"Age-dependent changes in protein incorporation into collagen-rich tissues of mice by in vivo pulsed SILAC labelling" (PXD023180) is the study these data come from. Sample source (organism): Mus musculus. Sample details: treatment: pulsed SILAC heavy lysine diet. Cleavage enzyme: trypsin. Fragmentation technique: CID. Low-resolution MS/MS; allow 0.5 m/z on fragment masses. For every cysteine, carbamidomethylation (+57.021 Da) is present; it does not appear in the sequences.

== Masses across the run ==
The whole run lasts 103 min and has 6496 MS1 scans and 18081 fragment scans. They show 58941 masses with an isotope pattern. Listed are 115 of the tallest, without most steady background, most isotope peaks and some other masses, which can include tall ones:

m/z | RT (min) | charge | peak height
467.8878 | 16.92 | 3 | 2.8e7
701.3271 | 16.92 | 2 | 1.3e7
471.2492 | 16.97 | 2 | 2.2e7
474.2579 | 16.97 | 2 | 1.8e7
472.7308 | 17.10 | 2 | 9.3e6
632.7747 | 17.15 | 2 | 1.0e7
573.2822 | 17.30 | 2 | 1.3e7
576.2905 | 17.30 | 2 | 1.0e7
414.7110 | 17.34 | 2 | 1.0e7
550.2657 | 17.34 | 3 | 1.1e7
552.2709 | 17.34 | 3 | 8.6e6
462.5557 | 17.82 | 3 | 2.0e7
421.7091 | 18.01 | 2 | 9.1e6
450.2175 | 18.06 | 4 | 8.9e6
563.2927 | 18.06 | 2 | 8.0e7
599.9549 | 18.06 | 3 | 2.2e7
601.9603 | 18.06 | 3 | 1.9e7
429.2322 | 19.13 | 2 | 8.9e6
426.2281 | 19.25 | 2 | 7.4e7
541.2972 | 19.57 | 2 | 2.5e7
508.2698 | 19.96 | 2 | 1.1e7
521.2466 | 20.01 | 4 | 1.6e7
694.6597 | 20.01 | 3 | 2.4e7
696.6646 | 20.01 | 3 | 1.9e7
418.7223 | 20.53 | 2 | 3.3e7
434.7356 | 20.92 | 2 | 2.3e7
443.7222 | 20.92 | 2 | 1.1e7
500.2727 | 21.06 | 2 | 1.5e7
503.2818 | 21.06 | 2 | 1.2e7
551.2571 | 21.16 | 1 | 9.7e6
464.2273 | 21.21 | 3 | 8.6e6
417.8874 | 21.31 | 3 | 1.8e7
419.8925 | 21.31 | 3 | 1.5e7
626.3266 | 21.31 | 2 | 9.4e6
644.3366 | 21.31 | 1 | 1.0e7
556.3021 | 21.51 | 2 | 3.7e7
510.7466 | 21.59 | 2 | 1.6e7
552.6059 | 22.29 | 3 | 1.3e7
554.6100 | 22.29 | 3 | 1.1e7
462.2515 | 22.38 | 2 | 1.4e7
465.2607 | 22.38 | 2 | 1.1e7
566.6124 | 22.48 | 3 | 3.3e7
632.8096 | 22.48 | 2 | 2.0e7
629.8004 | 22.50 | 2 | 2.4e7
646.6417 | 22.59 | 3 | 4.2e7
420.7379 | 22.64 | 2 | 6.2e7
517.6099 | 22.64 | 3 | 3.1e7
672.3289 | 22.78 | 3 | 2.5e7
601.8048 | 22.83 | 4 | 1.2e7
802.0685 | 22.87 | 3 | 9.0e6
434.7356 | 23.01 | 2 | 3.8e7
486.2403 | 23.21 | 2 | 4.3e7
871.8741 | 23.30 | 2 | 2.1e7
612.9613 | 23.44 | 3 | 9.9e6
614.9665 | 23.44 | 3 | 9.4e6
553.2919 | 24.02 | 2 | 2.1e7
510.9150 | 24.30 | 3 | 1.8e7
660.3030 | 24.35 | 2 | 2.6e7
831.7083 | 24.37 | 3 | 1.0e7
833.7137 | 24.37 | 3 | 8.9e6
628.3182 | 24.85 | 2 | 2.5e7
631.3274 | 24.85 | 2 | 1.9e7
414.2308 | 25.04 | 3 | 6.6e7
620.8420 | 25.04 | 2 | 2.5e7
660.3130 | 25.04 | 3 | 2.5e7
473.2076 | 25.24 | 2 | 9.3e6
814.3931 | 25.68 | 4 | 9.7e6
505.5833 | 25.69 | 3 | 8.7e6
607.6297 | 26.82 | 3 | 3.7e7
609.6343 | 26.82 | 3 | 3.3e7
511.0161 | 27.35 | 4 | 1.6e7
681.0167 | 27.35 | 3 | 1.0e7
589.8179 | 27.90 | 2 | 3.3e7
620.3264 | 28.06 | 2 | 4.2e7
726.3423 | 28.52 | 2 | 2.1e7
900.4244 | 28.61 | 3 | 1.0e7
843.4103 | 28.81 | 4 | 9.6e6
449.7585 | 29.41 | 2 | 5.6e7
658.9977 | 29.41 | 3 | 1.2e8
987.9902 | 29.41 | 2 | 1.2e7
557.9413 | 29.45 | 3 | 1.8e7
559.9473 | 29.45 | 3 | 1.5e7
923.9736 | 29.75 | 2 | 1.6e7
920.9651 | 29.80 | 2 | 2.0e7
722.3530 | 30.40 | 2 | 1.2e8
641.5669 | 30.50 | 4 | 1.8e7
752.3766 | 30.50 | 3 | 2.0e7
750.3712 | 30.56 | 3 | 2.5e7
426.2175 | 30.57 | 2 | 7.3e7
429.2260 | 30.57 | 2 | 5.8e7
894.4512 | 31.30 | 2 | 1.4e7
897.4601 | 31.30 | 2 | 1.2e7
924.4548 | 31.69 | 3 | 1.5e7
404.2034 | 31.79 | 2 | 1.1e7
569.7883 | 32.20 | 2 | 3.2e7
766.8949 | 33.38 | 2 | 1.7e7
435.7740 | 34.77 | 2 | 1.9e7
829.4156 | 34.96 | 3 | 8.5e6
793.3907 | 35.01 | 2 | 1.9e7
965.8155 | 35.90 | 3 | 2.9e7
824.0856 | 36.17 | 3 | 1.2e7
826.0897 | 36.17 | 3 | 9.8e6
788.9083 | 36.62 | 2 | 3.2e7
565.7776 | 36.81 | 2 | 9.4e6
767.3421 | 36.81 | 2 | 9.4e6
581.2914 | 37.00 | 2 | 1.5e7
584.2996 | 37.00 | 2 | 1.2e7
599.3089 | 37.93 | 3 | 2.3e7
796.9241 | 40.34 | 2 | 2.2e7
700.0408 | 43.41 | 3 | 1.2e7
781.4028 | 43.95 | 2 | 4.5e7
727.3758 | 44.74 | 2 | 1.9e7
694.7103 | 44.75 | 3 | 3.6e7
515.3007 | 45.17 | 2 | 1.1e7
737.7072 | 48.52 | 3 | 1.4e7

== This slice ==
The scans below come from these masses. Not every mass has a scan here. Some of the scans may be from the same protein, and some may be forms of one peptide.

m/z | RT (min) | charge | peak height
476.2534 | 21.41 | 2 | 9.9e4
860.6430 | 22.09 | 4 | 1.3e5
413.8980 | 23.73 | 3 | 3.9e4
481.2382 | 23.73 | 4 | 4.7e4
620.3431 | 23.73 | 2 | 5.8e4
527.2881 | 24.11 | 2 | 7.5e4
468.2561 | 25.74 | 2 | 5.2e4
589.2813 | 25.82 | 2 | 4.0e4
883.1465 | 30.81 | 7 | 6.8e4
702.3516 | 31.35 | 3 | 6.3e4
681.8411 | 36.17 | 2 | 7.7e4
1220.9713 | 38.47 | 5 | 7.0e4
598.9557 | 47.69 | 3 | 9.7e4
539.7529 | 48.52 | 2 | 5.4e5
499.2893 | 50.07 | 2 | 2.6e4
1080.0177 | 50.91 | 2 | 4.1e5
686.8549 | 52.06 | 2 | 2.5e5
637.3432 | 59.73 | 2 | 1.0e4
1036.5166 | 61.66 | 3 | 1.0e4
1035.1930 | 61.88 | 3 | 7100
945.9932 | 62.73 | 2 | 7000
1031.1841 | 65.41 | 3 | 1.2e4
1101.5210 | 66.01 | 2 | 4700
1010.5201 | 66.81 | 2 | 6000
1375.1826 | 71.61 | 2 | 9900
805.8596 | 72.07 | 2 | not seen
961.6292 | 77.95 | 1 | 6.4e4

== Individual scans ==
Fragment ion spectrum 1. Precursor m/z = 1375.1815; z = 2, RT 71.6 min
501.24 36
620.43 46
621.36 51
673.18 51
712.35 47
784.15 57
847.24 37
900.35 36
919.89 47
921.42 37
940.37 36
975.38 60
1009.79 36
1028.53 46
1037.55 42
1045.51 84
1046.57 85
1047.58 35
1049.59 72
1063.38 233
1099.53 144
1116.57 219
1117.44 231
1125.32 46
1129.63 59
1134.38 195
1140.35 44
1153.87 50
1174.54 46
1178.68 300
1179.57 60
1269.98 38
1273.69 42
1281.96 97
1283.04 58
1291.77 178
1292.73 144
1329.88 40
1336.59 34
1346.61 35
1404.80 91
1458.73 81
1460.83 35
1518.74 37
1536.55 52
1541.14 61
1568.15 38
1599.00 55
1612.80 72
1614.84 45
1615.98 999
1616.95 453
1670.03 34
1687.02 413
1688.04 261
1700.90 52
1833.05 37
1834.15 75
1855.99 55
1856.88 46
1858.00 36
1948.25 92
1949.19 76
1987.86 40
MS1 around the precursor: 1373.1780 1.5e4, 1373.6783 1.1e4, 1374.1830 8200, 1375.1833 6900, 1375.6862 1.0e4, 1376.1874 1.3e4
Best match: DATNVGDEGGFAPNILENNEALELLK[+6.0201]
Probability: 99%
Peak annotations: 1615.98 y14, 1616.95 y14 iso1, 1687.02 y15, 1178.68 y10, 1688.04 y15 iso1, 1063.38 b11, 1117.44 b12-17, 1116.57 b12-18, 1134.38 b12, 1291.77 y11, 1292.73 y11 iso1, 1281.96 y24^2, 1948.25 y18, 1404.80 y12, 1046.57 b11-17, 1045.51 b11-18, 1458.73 b15, 1949.19 y18 iso1, 1834.15 y16, 1049.59 y9, 1179.57 y10 iso1, 1599.00 y14-17, 1700.90 b17, 621.36 y5, 673.18 b7, 1125.32 y21^2, 501.24 b5, 1047.58 b11-17 iso1, 1670.03 y15-17

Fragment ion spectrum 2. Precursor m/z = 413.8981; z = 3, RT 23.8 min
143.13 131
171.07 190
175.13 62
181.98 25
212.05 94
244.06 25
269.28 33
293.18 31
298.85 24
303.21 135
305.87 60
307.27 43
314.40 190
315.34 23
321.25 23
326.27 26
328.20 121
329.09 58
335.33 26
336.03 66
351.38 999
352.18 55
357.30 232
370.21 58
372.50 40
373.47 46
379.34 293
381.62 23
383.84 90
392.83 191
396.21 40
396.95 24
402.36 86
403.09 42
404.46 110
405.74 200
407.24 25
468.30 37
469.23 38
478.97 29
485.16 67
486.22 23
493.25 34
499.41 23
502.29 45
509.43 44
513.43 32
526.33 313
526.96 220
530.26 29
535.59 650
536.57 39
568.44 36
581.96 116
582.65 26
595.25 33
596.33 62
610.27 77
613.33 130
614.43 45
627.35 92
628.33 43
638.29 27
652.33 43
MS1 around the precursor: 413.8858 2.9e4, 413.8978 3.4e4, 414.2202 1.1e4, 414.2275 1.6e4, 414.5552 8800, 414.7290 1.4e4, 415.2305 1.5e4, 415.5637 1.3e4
Best match: KLQDQPNIQR
Probability: 90%
Peak annotations: 314.40 y5^2, 303.21 y2, 613.33 b5, 627.35 y5, 175.13 y1, 370.21 b3, 614.43 b5 iso1, 628.33 y5 iso1, 530.26 y4

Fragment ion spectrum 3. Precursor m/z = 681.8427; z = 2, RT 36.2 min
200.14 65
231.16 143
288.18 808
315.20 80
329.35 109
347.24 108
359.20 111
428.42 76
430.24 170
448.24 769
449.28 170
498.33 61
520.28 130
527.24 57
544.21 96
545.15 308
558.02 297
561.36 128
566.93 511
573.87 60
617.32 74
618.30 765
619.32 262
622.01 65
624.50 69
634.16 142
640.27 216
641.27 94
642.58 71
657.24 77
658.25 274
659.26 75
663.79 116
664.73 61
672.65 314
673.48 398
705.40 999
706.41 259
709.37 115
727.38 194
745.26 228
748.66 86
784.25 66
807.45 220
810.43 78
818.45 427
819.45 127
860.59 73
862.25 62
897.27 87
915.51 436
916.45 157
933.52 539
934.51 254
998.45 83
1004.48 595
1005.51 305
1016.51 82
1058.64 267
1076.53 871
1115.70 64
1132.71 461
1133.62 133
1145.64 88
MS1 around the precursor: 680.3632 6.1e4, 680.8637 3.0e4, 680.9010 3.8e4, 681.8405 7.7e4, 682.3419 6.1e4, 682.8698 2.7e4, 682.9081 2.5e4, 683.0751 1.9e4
Best match: TEQADLSGITEAK
Probability: 99%
Peak annotations: 705.40 y7, 448.24 y4, 618.30 y6, 1004.48 y10, 933.52 y9, 566.93 y11^2, 1132.71 y11, 915.51 b9, 818.45 y8, 672.65 precursor-18^2, 545.15 b5, 1005.51 y10 iso1, 658.25 b6, 619.32 y6 iso1, 706.41 y7 iso1, 934.51 y9 iso1, 745.26 b7, 640.27 b6-18, 727.38 b7-18, 430.24 b4 or y4-18, 449.28 y4 iso1, 231.16 b2, 1133.62 y11 iso1, 561.36 y5, 819.45 y8 iso1, 359.20 b3, 347.24 y3, 544.21 y5-17, 1145.64 b11, 998.45 b10-18, 1016.51 b10, 659.26 b6 iso1, 784.25 b8-18, 200.14 y2-18, 527.24 b5-18

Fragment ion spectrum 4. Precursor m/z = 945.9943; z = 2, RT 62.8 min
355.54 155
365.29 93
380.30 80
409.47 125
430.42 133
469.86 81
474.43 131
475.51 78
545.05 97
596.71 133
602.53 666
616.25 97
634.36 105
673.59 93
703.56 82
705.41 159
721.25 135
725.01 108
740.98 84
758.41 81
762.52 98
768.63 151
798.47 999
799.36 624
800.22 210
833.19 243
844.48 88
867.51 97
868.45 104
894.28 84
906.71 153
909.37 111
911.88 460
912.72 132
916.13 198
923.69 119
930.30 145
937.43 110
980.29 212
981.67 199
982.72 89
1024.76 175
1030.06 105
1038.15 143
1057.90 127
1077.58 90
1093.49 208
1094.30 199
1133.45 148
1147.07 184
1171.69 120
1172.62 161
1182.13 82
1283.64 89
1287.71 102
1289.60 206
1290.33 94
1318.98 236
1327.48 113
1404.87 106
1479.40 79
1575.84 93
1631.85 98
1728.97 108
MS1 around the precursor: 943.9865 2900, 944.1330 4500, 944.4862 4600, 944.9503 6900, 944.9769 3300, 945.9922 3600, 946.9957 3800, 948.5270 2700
Best match: LAMQEFM[+15.9949]ILPVGASSFK[+6.0201]
Probability: 99%
Peak annotations: 798.47 y8, 602.53 y6, 799.36 y8 iso1, 911.88 y9, 1318.98 y12, 1093.49 b9, 1289.60 b11, 1024.76 y10, 1172.62 b10-18, 912.72 y9 iso1, 474.43 y4, 1171.69 y11, 867.51 b7, 1575.84 y14, 703.56 b6-17

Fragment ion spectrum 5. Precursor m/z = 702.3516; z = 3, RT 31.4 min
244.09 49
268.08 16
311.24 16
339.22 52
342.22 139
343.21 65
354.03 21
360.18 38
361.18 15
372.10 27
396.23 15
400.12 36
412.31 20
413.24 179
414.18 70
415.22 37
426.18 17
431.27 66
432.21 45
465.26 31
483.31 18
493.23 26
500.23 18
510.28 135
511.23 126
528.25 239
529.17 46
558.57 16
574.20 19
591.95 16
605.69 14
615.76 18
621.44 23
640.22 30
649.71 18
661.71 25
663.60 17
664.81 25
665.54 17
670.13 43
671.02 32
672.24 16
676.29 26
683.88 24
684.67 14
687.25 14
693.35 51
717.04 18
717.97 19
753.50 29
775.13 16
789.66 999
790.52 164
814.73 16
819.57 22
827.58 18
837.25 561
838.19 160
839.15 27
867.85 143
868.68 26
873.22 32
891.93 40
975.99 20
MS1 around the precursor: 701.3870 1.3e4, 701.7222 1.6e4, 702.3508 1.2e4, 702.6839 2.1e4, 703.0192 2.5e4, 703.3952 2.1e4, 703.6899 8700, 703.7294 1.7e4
Best match: AGDQGVP[+15.9949]GEP[+15.9949]GAVGPLGPRGER
Probability: 35%
Runners-up: something else (prob. 65%)
Peak annotations: 789.66 y16^2, 528.25 b6, 867.85 y18^2, 510.28 b6-18, 244.09 b3, 529.17 b6 iso1, 873.22 b19^2, 372.10 b4

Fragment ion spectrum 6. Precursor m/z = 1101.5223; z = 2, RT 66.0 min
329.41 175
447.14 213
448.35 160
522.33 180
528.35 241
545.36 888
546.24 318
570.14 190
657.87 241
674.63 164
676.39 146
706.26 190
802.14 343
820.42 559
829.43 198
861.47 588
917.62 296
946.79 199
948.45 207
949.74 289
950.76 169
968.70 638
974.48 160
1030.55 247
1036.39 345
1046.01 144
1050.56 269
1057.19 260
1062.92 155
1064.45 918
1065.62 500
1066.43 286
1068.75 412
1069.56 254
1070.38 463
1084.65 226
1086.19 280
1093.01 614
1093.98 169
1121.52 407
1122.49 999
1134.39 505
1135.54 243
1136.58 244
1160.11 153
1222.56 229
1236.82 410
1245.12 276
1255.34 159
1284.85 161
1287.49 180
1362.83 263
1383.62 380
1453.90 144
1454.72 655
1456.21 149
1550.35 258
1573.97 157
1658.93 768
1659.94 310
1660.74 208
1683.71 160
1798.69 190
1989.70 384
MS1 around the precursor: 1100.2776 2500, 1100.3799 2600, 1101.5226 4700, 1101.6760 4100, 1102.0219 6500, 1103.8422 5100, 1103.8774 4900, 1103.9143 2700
Best match: [+43.0058]-ALYQTEAFTADFQQPTEAK
Probability: 30%
Runners-up: something else (prob. 70%)
Peak annotations: 545.36 y5, 1093.01 precursor-18^2, 820.42 b7, 1134.39 y10, 1068.75 b9, 1121.52 b10-18, 1383.62 b12-18, 546.24 y5 iso1, 1050.56 b9-18, 1069.56 b9 iso1, 1135.54 y10 iso1, 528.35 y5-17, 948.45 y8, 1683.71 y15, 1453.90 y13

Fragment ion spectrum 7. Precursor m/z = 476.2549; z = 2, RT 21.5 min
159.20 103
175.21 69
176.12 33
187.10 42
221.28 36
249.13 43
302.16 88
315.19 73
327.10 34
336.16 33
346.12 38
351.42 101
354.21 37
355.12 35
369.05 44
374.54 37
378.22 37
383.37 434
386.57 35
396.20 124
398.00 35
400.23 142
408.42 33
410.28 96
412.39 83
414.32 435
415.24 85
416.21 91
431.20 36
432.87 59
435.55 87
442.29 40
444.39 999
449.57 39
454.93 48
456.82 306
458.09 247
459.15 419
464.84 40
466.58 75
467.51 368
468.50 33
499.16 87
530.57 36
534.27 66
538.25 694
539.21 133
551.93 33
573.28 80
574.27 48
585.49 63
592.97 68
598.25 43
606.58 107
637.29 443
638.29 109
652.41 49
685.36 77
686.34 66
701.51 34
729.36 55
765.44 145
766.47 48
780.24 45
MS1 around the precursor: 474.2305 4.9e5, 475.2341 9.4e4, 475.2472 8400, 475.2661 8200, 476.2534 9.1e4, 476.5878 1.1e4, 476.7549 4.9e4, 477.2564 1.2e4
Best match: SVKVPM[+15.9949]M[+15.9949]K
Probability: 95%
Peak annotations: 538.25 y4, 637.29 y5, 414.32 b4, 383.37 y6^2, 467.51 precursor-18^2, 765.44 y6, 539.21 y4 iso1, 396.20 b4-18, 638.29 y5 iso1, 159.20 a2, 415.24 b4 iso1, 315.19 b3, 766.47 y6 iso1, 187.10 b2

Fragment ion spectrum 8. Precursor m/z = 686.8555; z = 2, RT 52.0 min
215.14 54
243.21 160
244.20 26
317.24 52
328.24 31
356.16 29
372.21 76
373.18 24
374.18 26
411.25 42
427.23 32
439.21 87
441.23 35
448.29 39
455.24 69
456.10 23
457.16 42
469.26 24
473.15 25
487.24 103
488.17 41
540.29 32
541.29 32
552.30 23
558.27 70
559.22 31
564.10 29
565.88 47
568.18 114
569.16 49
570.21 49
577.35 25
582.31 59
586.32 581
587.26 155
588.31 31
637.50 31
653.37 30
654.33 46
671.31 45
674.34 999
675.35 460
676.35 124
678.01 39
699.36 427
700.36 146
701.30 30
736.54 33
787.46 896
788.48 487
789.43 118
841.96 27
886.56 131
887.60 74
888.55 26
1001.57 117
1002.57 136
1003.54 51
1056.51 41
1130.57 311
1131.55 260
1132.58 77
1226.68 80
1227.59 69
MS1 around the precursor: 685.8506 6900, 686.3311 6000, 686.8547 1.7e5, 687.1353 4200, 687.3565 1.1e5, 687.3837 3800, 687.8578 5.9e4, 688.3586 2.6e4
Best match: LEEDVLPEMGIK
Probability: 99%
Peak annotations: 674.34 y6, 787.46 y7, 586.32 b5, 788.48 y7 iso1, 675.35 y6 iso1, 699.36 b6, 1130.57 y10, 1131.55 y10 iso1, 243.21 b2, 587.26 b5 iso1, 700.36 b6 iso1, 886.56 y8, 1001.57 y9, 568.18 b5-18, 487.24 b4, 1226.68 b11, 372.21 b3, 887.60 y8 iso1, 558.27 a5, 1227.59 b11 iso1, 215.14 a2, 317.24 y3, 569.16 b5-18 iso1, 565.88 y10^2, 488.17 b4 iso1, 1056.51 b9, 678.01 precursor-18^2, 448.29 y4, 577.35 y5, 373.18 b3 iso1, 469.26 b4-18

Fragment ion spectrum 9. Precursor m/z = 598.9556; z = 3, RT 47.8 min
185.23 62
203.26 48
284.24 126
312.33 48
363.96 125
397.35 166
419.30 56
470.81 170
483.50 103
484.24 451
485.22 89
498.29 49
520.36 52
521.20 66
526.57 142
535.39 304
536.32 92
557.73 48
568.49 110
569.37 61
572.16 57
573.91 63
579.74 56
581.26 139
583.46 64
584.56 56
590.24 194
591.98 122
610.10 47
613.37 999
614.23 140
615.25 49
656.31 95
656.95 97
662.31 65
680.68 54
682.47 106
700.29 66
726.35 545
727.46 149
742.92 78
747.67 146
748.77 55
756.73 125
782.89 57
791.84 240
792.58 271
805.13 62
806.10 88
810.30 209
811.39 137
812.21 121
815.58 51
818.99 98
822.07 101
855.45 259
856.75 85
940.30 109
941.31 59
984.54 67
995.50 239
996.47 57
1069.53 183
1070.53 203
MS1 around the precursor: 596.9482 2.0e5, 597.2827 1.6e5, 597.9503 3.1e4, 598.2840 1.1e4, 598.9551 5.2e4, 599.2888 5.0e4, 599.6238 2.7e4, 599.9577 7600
Best match: ASGEHVTEEEIESLMK[+6.0201]
Probability: 99%
Peak annotations: 613.37 y5, 726.35 y6, 484.24 y4, 535.39 b10^2, 855.45 y7, 1069.53 b10, 470.81 b9^2, 397.35 y3 or b8-18^2, 727.46 y6 iso1, 614.23 y5 iso1, 581.26 b6, 284.24 y2, 363.96 y6^2, 756.73 b14^2, 591.98 b11^2, 940.30 b9, 682.47 b7, 822.07 b15^2, 818.99 y14^2, 656.31 b12^2, 485.22 y4 iso1, 984.54 y8, 941.31 b9 iso1

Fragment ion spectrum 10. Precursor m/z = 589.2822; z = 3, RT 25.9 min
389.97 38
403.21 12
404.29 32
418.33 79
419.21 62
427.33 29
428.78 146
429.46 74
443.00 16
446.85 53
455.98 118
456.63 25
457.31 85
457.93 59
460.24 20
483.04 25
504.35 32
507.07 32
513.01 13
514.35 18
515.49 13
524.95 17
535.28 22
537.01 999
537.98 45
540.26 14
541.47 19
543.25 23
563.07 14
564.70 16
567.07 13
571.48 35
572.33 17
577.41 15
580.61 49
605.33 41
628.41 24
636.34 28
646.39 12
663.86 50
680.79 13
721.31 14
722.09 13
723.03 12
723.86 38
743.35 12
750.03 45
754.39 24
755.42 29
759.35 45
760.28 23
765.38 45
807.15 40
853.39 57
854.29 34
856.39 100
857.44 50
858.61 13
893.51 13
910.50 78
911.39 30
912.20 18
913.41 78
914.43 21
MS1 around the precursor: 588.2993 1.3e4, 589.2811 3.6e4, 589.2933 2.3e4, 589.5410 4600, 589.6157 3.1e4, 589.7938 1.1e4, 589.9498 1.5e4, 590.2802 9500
Best match: GPRGDP[+15.9949]GTVGPP[+15.9949]GPMGER
Probability: 35%
Runners-up: something else (prob. 65%)
Peak annotations: 428.78 y8^2, 455.98 b10^2, 856.39 y8, 457.31 y9^2, 910.50 b10, 913.41 y9, 853.39 b9, 857.44 y8 iso1, 759.35 y7, 854.29 b9 iso1, 911.39 b10 iso1, 754.39 b8, 760.28 y7 iso1, 914.43 y9 iso1

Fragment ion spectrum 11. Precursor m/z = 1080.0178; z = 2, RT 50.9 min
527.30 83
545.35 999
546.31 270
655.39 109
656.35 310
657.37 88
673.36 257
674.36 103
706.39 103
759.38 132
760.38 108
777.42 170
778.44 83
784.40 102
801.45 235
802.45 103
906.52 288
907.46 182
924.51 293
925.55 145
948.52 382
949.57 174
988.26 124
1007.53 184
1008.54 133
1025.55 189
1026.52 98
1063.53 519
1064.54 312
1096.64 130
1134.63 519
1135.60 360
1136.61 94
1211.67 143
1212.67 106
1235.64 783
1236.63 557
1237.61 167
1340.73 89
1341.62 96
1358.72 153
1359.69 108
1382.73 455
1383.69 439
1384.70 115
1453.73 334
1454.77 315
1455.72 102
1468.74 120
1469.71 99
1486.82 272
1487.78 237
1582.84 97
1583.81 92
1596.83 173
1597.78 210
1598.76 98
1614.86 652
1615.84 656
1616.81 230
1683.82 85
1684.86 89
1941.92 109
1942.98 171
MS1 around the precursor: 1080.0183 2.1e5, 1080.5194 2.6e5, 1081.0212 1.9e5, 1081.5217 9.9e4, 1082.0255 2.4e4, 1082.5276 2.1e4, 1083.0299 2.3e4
Best match: ALYQTEAFTADFQQPTEAK
Probability: 99%
Peak annotations: 545.35 y5, 1235.64 y11, 1615.84 b14 iso1, 1614.86 b14, 1236.63 y11 iso1, 1063.53 y9, 1134.63 y10, 1382.73 y12, 1383.69 y12 iso1, 948.52 y8, 1135.60 y10 iso1, 1453.73 y13, 1454.77 y13 iso1, 1064.54 y9 iso1, 656.35 y6-17, 924.51 b8, 906.52 b8-18, 1486.82 b13, 546.31 y5 iso1, 673.36 y6, 1487.78 b13 iso1, 801.45 y7, 1597.78 b14-17, 1025.55 b9, 1007.53 b9-18, 949.57 y8 iso1, 1596.83 b14-18, 777.42 b7, 1358.72 b12, 925.55 b8 iso1, 1211.67 b11, 759.38 b7-18, 1096.64 b10, 988.26 y17^2, 1468.74 b13-18, 1941.92 b17, 655.39 y6-18, 1359.69 b12 iso1, 1212.67 b11 iso1, 706.39 b6, 802.45 y7 iso1, 674.36 y6 iso1, 784.40 y7-17, 1598.76 b14-17 iso1, 1026.52 b9 iso1, 1582.84 y14, 1341.62 b12-17, 1583.81 y14 iso1, 1684.86 y15 iso1, 1340.73 b12-18, 657.37 y6-17 iso1, 1683.82 y15, 778.44 b7 iso1, 527.30 y5-18

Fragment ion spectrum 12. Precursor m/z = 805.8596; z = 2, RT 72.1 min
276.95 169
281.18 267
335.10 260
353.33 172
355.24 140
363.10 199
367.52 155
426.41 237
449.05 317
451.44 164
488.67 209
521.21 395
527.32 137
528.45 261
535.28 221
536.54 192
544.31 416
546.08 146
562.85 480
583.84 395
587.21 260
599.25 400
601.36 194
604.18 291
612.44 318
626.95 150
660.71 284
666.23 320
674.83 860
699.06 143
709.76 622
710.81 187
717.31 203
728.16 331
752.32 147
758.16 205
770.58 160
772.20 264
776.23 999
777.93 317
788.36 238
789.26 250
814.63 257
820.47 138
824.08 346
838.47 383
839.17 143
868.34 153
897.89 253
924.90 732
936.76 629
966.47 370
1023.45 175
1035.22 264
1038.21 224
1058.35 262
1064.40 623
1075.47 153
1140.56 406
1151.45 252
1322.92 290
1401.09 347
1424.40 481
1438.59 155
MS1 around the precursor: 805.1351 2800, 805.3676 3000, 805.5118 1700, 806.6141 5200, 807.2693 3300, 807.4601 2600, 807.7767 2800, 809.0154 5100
Best match: no confident match

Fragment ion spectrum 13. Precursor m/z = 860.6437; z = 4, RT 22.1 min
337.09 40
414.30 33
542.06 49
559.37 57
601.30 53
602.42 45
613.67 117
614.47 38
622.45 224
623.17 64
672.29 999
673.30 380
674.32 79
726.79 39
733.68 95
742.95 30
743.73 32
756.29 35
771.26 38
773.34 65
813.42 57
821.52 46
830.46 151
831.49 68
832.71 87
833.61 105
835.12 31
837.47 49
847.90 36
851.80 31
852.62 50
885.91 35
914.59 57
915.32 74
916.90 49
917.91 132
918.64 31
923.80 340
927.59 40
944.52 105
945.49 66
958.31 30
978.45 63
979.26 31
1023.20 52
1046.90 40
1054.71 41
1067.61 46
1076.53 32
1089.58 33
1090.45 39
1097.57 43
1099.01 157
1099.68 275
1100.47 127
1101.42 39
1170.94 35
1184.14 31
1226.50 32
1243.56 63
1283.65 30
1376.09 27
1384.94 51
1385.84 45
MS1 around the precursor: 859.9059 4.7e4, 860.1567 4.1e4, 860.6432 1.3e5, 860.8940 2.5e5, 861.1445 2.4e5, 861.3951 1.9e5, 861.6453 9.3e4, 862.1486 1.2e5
Best match: unidentified

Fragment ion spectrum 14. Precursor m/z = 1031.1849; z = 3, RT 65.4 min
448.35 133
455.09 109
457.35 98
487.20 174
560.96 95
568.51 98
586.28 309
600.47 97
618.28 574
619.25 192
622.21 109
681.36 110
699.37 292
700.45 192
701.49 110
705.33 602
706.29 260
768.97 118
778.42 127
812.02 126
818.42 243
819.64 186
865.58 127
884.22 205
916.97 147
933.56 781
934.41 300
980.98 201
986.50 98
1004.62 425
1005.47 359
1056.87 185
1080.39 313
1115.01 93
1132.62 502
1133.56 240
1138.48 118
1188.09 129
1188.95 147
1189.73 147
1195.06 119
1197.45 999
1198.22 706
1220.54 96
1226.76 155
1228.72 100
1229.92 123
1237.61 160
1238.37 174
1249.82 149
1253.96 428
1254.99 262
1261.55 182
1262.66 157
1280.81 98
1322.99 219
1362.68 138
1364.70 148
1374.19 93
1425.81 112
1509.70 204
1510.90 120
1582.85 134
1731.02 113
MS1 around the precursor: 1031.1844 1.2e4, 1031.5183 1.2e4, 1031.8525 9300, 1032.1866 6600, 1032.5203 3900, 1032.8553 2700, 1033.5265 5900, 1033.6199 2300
Compared with scan 8, the neutral mass is about 1718.84 Da heavier. The peaks in common include that scan's b4, b5, b6 and b11.
Best match: LEEDVLPEMGIKEVFTEQADLSGITEAK
Probability: 99%
Peak annotations: 1197.45 y22^2, 933.56 y9 or y17^2, 705.33 y7, 618.28 y6, 1132.62 y11, 1253.96 y23^2, 1004.62 y10, 1080.39 b19^2, 586.28 b5, 699.37 b6, 706.29 y7 iso1, 818.42 y8, 1133.56 y11 iso1, 1322.99 b24^2, 1509.70 y14, 980.98 b17^2 or y18-18^2, 619.25 y6 iso1, 1261.55 y12, 487.20 b4, 1237.61 b22^2, 1262.66 y12 iso1, 1226.76 b11, 1362.68 y13, 1582.85 b14, 448.35 y4, 778.42 b7-18, 865.58 b15^2, 1510.90 y14 iso1, 681.36 b6-18, 1228.72 b22-18^2, 986.50 y10-18

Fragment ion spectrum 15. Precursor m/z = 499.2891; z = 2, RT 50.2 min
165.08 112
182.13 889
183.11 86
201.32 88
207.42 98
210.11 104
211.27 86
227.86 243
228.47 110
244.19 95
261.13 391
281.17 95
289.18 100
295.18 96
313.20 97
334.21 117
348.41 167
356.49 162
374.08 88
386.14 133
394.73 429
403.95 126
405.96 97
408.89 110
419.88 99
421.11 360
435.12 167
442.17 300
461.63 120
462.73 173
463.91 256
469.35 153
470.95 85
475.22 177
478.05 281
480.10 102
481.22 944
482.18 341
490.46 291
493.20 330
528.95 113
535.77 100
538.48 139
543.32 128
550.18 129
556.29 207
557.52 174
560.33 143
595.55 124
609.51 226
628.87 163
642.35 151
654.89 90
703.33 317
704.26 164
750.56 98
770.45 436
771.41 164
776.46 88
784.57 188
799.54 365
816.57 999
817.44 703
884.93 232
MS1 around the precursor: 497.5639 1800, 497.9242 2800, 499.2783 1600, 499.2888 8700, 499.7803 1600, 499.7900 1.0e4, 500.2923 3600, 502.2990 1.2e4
Best match: LNKLSFLY
Probability: 99%
Peak annotations: 816.57 b7, 182.13 y1, 770.45 y6, 703.33 b6, 442.17 y3, 490.46 precursor-18^2, 556.29 b5, 771.41 y6 iso1, 704.26 b6 iso1, 469.35 b4, 642.35 y5, 210.11 b2-18, 295.18 y2

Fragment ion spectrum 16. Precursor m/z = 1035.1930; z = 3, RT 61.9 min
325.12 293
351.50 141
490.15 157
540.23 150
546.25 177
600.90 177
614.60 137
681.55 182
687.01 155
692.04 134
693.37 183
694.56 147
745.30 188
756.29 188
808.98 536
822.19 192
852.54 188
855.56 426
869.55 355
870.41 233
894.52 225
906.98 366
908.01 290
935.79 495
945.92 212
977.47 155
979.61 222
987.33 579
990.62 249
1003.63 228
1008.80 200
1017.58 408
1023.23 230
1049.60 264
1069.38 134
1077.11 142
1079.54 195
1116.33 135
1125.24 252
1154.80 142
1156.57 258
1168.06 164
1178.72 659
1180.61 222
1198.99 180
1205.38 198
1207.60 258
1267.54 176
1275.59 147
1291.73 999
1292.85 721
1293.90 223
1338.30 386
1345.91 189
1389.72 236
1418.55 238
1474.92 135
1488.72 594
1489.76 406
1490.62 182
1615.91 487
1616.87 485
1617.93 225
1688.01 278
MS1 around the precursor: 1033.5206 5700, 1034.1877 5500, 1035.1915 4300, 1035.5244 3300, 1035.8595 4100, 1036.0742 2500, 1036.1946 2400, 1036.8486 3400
Compared with scan 1, the neutral mass is about 354.21 Da heavier. Shared peaks include that scan's y9, y10, y11, y14 and y21^2. Shifted by that mass: that scan's b5 to 855.56 (b8 here), b12 to 1488.72 (b15 here).
Best match: YGK[+6.0201]DATNVGDEGGFAPNILENNEALELLK[+6.0201]
Probability: 90%
Peak annotations: 1291.73 y11, 1292.85 y11 iso1, 1178.72 y10, 1488.72 b15, 935.79 y8, 1615.91 y14, 1616.87 y14 iso1, 855.56 b8, 1489.76 b15 iso1, 906.98 b18^2, 1049.60 y9, 1156.57 b11, 1125.24 y21^2, 894.52 b9-18, 945.92 y17^2, 745.30 b15^2, 756.29 b7, 1116.33 y21-18^2

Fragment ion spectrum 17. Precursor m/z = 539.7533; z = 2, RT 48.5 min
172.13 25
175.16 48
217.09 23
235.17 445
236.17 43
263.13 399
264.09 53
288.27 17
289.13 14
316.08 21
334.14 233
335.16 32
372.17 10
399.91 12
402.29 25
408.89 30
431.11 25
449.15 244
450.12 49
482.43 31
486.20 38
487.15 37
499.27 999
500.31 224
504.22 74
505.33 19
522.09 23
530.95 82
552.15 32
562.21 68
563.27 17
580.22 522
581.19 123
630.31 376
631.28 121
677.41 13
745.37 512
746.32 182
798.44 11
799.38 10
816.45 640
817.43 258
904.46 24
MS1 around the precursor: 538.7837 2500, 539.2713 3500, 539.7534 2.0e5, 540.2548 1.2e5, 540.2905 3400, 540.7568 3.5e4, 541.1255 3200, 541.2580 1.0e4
Best match: DFADMPNLR
Probability: 99%
Peak annotations: 499.27 y4, 816.45 y7, 580.22 b5, 745.37 y6, 235.17 a2, 263.13 b2, 630.31 y5, 817.43 y7 iso1, 449.15 b4, 334.14 b3, 500.31 y4 iso1, 746.32 y6 iso1, 581.19 b5 iso1, 631.28 y5 iso1, 530.95 precursor-18^2, 562.21 b5-18, 450.12 b4 iso1, 175.16 y1, 552.15 a5, 408.89 y7^2, 431.11 b4-18, 402.29 y3, 904.46 b8, 316.08 b3-18, 563.27 b5-18 iso1, 288.27 y2, 798.44 y7-18

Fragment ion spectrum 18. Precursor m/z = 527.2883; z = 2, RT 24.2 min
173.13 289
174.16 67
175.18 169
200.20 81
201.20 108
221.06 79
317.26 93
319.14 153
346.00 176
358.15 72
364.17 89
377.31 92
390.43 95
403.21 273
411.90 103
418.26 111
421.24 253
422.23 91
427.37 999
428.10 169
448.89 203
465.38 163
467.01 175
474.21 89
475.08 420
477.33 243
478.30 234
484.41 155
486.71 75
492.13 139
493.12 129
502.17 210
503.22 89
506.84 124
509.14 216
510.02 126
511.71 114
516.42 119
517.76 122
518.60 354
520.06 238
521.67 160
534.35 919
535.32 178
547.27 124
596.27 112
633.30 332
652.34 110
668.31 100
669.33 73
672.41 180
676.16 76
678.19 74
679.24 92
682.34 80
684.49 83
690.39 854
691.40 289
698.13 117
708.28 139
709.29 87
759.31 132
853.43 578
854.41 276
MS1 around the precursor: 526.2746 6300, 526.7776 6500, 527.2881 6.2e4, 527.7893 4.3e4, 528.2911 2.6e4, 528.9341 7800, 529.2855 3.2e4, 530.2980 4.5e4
Best match: SLYGVGSSKR
Probability: 99%
Peak annotations: 427.37 y8^2, 534.35 y5, 690.39 y7, 853.43 y8, 518.60 precursor-18^2, 633.30 y6, 173.13 a2, 691.40 y7 iso1, 854.41 y8 iso1, 403.21 b4-18, 421.24 b4, 477.33 y4, 672.41 y7-18, 535.32 y5 iso1, 175.18 y1, 201.20 b2, 317.26 y6^2, 422.23 b4 iso1, 364.17 b3

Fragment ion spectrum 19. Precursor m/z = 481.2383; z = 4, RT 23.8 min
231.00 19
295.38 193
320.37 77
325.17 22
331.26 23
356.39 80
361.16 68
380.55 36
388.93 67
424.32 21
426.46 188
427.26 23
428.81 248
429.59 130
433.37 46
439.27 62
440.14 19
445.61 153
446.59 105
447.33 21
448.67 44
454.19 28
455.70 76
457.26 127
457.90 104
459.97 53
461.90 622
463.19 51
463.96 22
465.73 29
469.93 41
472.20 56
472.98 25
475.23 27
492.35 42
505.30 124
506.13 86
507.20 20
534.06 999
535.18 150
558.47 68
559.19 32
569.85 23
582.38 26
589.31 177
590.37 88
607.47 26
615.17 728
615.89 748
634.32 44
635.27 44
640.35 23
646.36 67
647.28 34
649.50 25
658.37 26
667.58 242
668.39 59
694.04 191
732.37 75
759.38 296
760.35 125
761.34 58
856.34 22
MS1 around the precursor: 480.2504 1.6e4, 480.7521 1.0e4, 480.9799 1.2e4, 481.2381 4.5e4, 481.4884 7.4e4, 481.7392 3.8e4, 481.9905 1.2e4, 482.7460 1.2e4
Best match: RGPRGDP[+15.9949]GTVGPP[+15.9949]GPMGER
Probability: 70%
Runners-up: something else (prob. 30%)
Peak annotations: 534.06 b11^2, 759.38 y7, 428.81 y8^2, 667.58 b14^2, 295.38 y5^2, 426.46 b13^3, 589.31 y5, 445.61 b14^3, 457.26 y9^2, 760.35 y7 iso1, 505.30 b10^2, 590.37 y5 iso1, 356.39 b11^3, 361.16 y3, 646.36 y6, 492.35 y4, 647.28 y6 iso1, 582.38 b12^2, 856.34 y8

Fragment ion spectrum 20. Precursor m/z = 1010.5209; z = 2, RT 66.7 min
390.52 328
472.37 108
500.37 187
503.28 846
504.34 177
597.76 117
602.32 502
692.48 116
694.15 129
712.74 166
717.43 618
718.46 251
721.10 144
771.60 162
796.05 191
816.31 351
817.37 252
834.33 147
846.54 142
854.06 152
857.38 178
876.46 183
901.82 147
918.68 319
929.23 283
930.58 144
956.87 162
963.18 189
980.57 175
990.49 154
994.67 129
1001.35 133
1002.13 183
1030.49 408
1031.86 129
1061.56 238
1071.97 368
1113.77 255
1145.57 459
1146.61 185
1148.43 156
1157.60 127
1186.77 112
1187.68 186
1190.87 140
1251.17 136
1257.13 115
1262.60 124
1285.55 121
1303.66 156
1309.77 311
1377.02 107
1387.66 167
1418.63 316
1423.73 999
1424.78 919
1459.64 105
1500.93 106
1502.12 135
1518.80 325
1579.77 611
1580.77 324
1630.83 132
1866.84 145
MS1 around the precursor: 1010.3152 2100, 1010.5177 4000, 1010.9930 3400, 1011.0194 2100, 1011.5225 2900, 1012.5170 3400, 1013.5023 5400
Best match: AIAGQGVDYDTIVDVLTNR
Probability: 99%
Peak annotations: 1423.73 y12, 1424.78 y12 iso1, 503.28 y4, 717.43 y6, 1579.77 y14, 602.32 y5, 1145.57 y10, 1030.49 y9, 816.31 y7, 390.52 y3, 1580.77 y14 iso1, 918.68 y17^2, 1418.63 b14, 718.46 y6 iso1, 1146.61 y10 iso1, 857.38 b9-18, 504.34 y4 iso1, 1303.66 b13, 990.49 b10, 1001.35 precursor-18^2, 1630.83 b16, 694.15 b8-18, 1285.55 b13-18

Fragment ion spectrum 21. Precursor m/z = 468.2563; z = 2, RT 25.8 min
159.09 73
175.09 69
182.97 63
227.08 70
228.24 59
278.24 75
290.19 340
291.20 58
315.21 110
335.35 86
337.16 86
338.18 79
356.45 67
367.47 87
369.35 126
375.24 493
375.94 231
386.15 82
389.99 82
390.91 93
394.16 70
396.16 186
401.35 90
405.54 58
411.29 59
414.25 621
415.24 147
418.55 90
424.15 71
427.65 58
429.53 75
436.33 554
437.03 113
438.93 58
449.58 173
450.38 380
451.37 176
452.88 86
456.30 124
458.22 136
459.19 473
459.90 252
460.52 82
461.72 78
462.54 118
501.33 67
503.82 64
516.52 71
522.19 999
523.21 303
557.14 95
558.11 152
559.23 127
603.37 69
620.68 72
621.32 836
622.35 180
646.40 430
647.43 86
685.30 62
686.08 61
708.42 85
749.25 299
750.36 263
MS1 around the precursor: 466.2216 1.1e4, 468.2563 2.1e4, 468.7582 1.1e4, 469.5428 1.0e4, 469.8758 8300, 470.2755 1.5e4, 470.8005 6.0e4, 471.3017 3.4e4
Against scan 7, this peptide measures about 16.00 Da lighter. Shared peaks include scan 7's b3 and b4. Shifted by that mass, divided by the ion's charge: scan 7's y4 to 522.19, y5 to 621.32, y6 to 749.25, y6^2 to 375.24.
Best match: SVKVPM[+15.9949]MK
Probability: 75%
Runners-up: SVKVPMM[+15.9949]K (prob. 20%)
The site of the modification is ambiguous.
Peak annotations for the leading candidate: 522.19 y4, 621.32 y5, 414.25 b4, 375.24 y6^2, 459.19 precursor-18^2, 523.21 y4 iso1, 749.25 y6, 396.16 b4-18, 622.35 y5 iso1, 415.24 b4 iso1, 315.21 b3, 278.24 y2, 159.09 a2

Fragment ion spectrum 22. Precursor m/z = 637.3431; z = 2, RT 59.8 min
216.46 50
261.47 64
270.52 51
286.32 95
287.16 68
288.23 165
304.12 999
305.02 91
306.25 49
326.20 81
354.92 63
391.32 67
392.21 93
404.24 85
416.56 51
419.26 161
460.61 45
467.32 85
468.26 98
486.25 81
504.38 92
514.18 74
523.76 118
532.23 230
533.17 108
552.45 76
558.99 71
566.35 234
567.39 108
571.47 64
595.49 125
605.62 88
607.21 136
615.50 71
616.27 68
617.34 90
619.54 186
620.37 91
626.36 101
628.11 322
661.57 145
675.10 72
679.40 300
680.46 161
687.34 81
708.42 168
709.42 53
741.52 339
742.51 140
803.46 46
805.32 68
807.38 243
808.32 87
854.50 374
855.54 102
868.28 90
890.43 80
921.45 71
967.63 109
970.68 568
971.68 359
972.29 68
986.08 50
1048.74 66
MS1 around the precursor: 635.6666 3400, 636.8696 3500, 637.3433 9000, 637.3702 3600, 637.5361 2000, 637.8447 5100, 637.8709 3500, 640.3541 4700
Best match: [-17.0265]-QEIIKLFDER
Probability: 99%
Peak annotations: 304.12 y2, 970.68 b8, 971.68 b8 iso1, 628.11 precursor-18^2, 679.40 y5, 807.38 y6, 566.35 y4, 708.42 b6, 419.26 y3, 680.46 y5 iso1, 595.49 b5, 567.39 y4 iso1, 808.32 y6 iso1, 404.24 y6^2, 467.32 b4, 326.20 a3, 709.42 b6 iso1

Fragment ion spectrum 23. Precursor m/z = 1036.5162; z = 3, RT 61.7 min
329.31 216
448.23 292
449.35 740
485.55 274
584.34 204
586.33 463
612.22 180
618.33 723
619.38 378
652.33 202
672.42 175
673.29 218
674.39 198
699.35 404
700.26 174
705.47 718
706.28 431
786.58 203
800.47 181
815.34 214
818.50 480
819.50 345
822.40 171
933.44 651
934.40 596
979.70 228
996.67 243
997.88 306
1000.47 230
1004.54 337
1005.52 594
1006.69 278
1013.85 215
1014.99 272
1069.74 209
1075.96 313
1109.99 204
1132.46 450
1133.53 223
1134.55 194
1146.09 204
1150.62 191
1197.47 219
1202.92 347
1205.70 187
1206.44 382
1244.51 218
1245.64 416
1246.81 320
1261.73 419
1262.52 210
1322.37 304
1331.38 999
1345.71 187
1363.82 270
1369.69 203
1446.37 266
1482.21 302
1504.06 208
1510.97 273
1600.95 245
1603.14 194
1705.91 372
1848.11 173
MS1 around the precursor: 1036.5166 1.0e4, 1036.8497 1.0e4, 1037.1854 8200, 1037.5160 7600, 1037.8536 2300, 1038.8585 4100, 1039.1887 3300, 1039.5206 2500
Compared with scan 14, the neutral mass is about 15.99 Da heavier. Shared peaks include scan 14's b5, b6, y4, y6, y7, y8, y10 and y11. Moved by the same mass, divided by the ion's charge: that scan's b22^2 to 1245.64.
Best match: LEEDVLPEM[+15.9949]GIKEVFTEQADLSGITEAK
Probability: 90%
Peak annotations: 618.33 y6, 705.47 y7, 933.44 y9 or y17^2, 818.50 y8, 586.33 b5, 1132.46 y11, 706.28 y7 iso1, 1261.73 y12 or y23^2, 1245.64 b22^2, 699.35 b6, 619.38 y6 iso1, 1004.54 y10, 448.23 y4, 979.70 b17-18^2, 1133.53 y11 iso1, 1345.71 y13-17, 700.26 b6 iso1

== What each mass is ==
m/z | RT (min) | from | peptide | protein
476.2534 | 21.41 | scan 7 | SVKVPM[+15.9949]M[+15.9949]K | Serpina3k (or a close relative)
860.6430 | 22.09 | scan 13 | not assigned | -
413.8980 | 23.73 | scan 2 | KLQDQPNIQR | Pzp
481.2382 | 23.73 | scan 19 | RGPRGDP[+15.9949]GTVGPP[+15.9949]GPMGER (uncertain) | Col5a2, if the peptide is right
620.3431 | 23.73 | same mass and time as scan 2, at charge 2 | KLQDQPNIQR | Pzp
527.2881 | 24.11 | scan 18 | SLYGVGSSKR | Krt6a (or a close relative)
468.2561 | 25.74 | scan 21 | SVKVPM[+15.9949]MK (site uncertain) | Serpina3k (or a close relative)
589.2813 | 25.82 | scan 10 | GPRGDP[+15.9949]GTVGPP[+15.9949]GPMGER (only a guess) | Col5a2, if the peptide is right
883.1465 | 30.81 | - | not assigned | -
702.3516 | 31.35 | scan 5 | AGDQGVP[+15.9949]GEP[+15.9949]GAVGPLGPRGER (only a guess) | Col5a2, if the peptide is right
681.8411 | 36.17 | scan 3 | TEQADLSGITEAK | Serpina3k
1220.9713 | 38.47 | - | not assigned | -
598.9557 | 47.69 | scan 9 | ASGEHVTEEEIESLMK[+6.0201] | Tnnc2
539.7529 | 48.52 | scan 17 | DFADMPNLR | Ogn
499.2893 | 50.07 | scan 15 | LNKLSFLY | Ogn
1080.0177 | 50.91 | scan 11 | ALYQTEAFTADFQQPTEAK | Serpina3k
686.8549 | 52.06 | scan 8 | LEEDVLPEMGIK | Serpina3k
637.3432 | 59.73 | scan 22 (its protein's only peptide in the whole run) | [-17.0265]-QEIIKLFDER | Col16a1 (rests on one peptide)
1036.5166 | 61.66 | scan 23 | LEEDVLPEM[+15.9949]GIKEVFTEQADLSGITEAK | Serpina3k
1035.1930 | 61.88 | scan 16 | YGK[+6.0201]DATNVGDEGGFAPNILENNEALELLK[+6.0201] | Eno3
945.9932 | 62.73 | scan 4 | LAMQEFM[+15.9949]ILPVGASSFK[+6.0201] | Eno3
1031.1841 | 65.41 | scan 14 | LEEDVLPEMGIKEVFTEQADLSGITEAK | Serpina3k
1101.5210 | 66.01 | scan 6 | [+43.0058]-ALYQTEAFTADFQQPTEAK (only a guess) | Serpina3k, if the peptide is right
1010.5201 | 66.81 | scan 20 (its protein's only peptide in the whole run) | AIAGQGVDYDTIVDVLTNR | Anxa9 (rests on one peptide)
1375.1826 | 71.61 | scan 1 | DATNVGDEGGFAPNILENNEALELLK[+6.0201] | Eno3
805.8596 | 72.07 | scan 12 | not assigned | -
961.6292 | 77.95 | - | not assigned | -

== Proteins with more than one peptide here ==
- Scans 1, 4 and 16: 3 peptides of Beta-enolase (Eno3, P21550). These scans cover residues 163-179 and 200-228 of its 434 residues.
- Scans 3, 7, 8, 11, 14, 21 and 23: 5 peptides of Serine (or cysteine) peptidase inhibitor, clade A, member 3K (Serpina3k, A0A0R4J0I1). These scans cover residues 158-176, 237-244 and 323-350 of its 418 residues. 1 of the peptides could also come from a close relative. Scan 6 may belong here too.
- Scans 15 and 17: 2 peptides of Mimecan (Ogn, Q62000). These scans cover residues 138-146 and 212-219 of its 298 residues.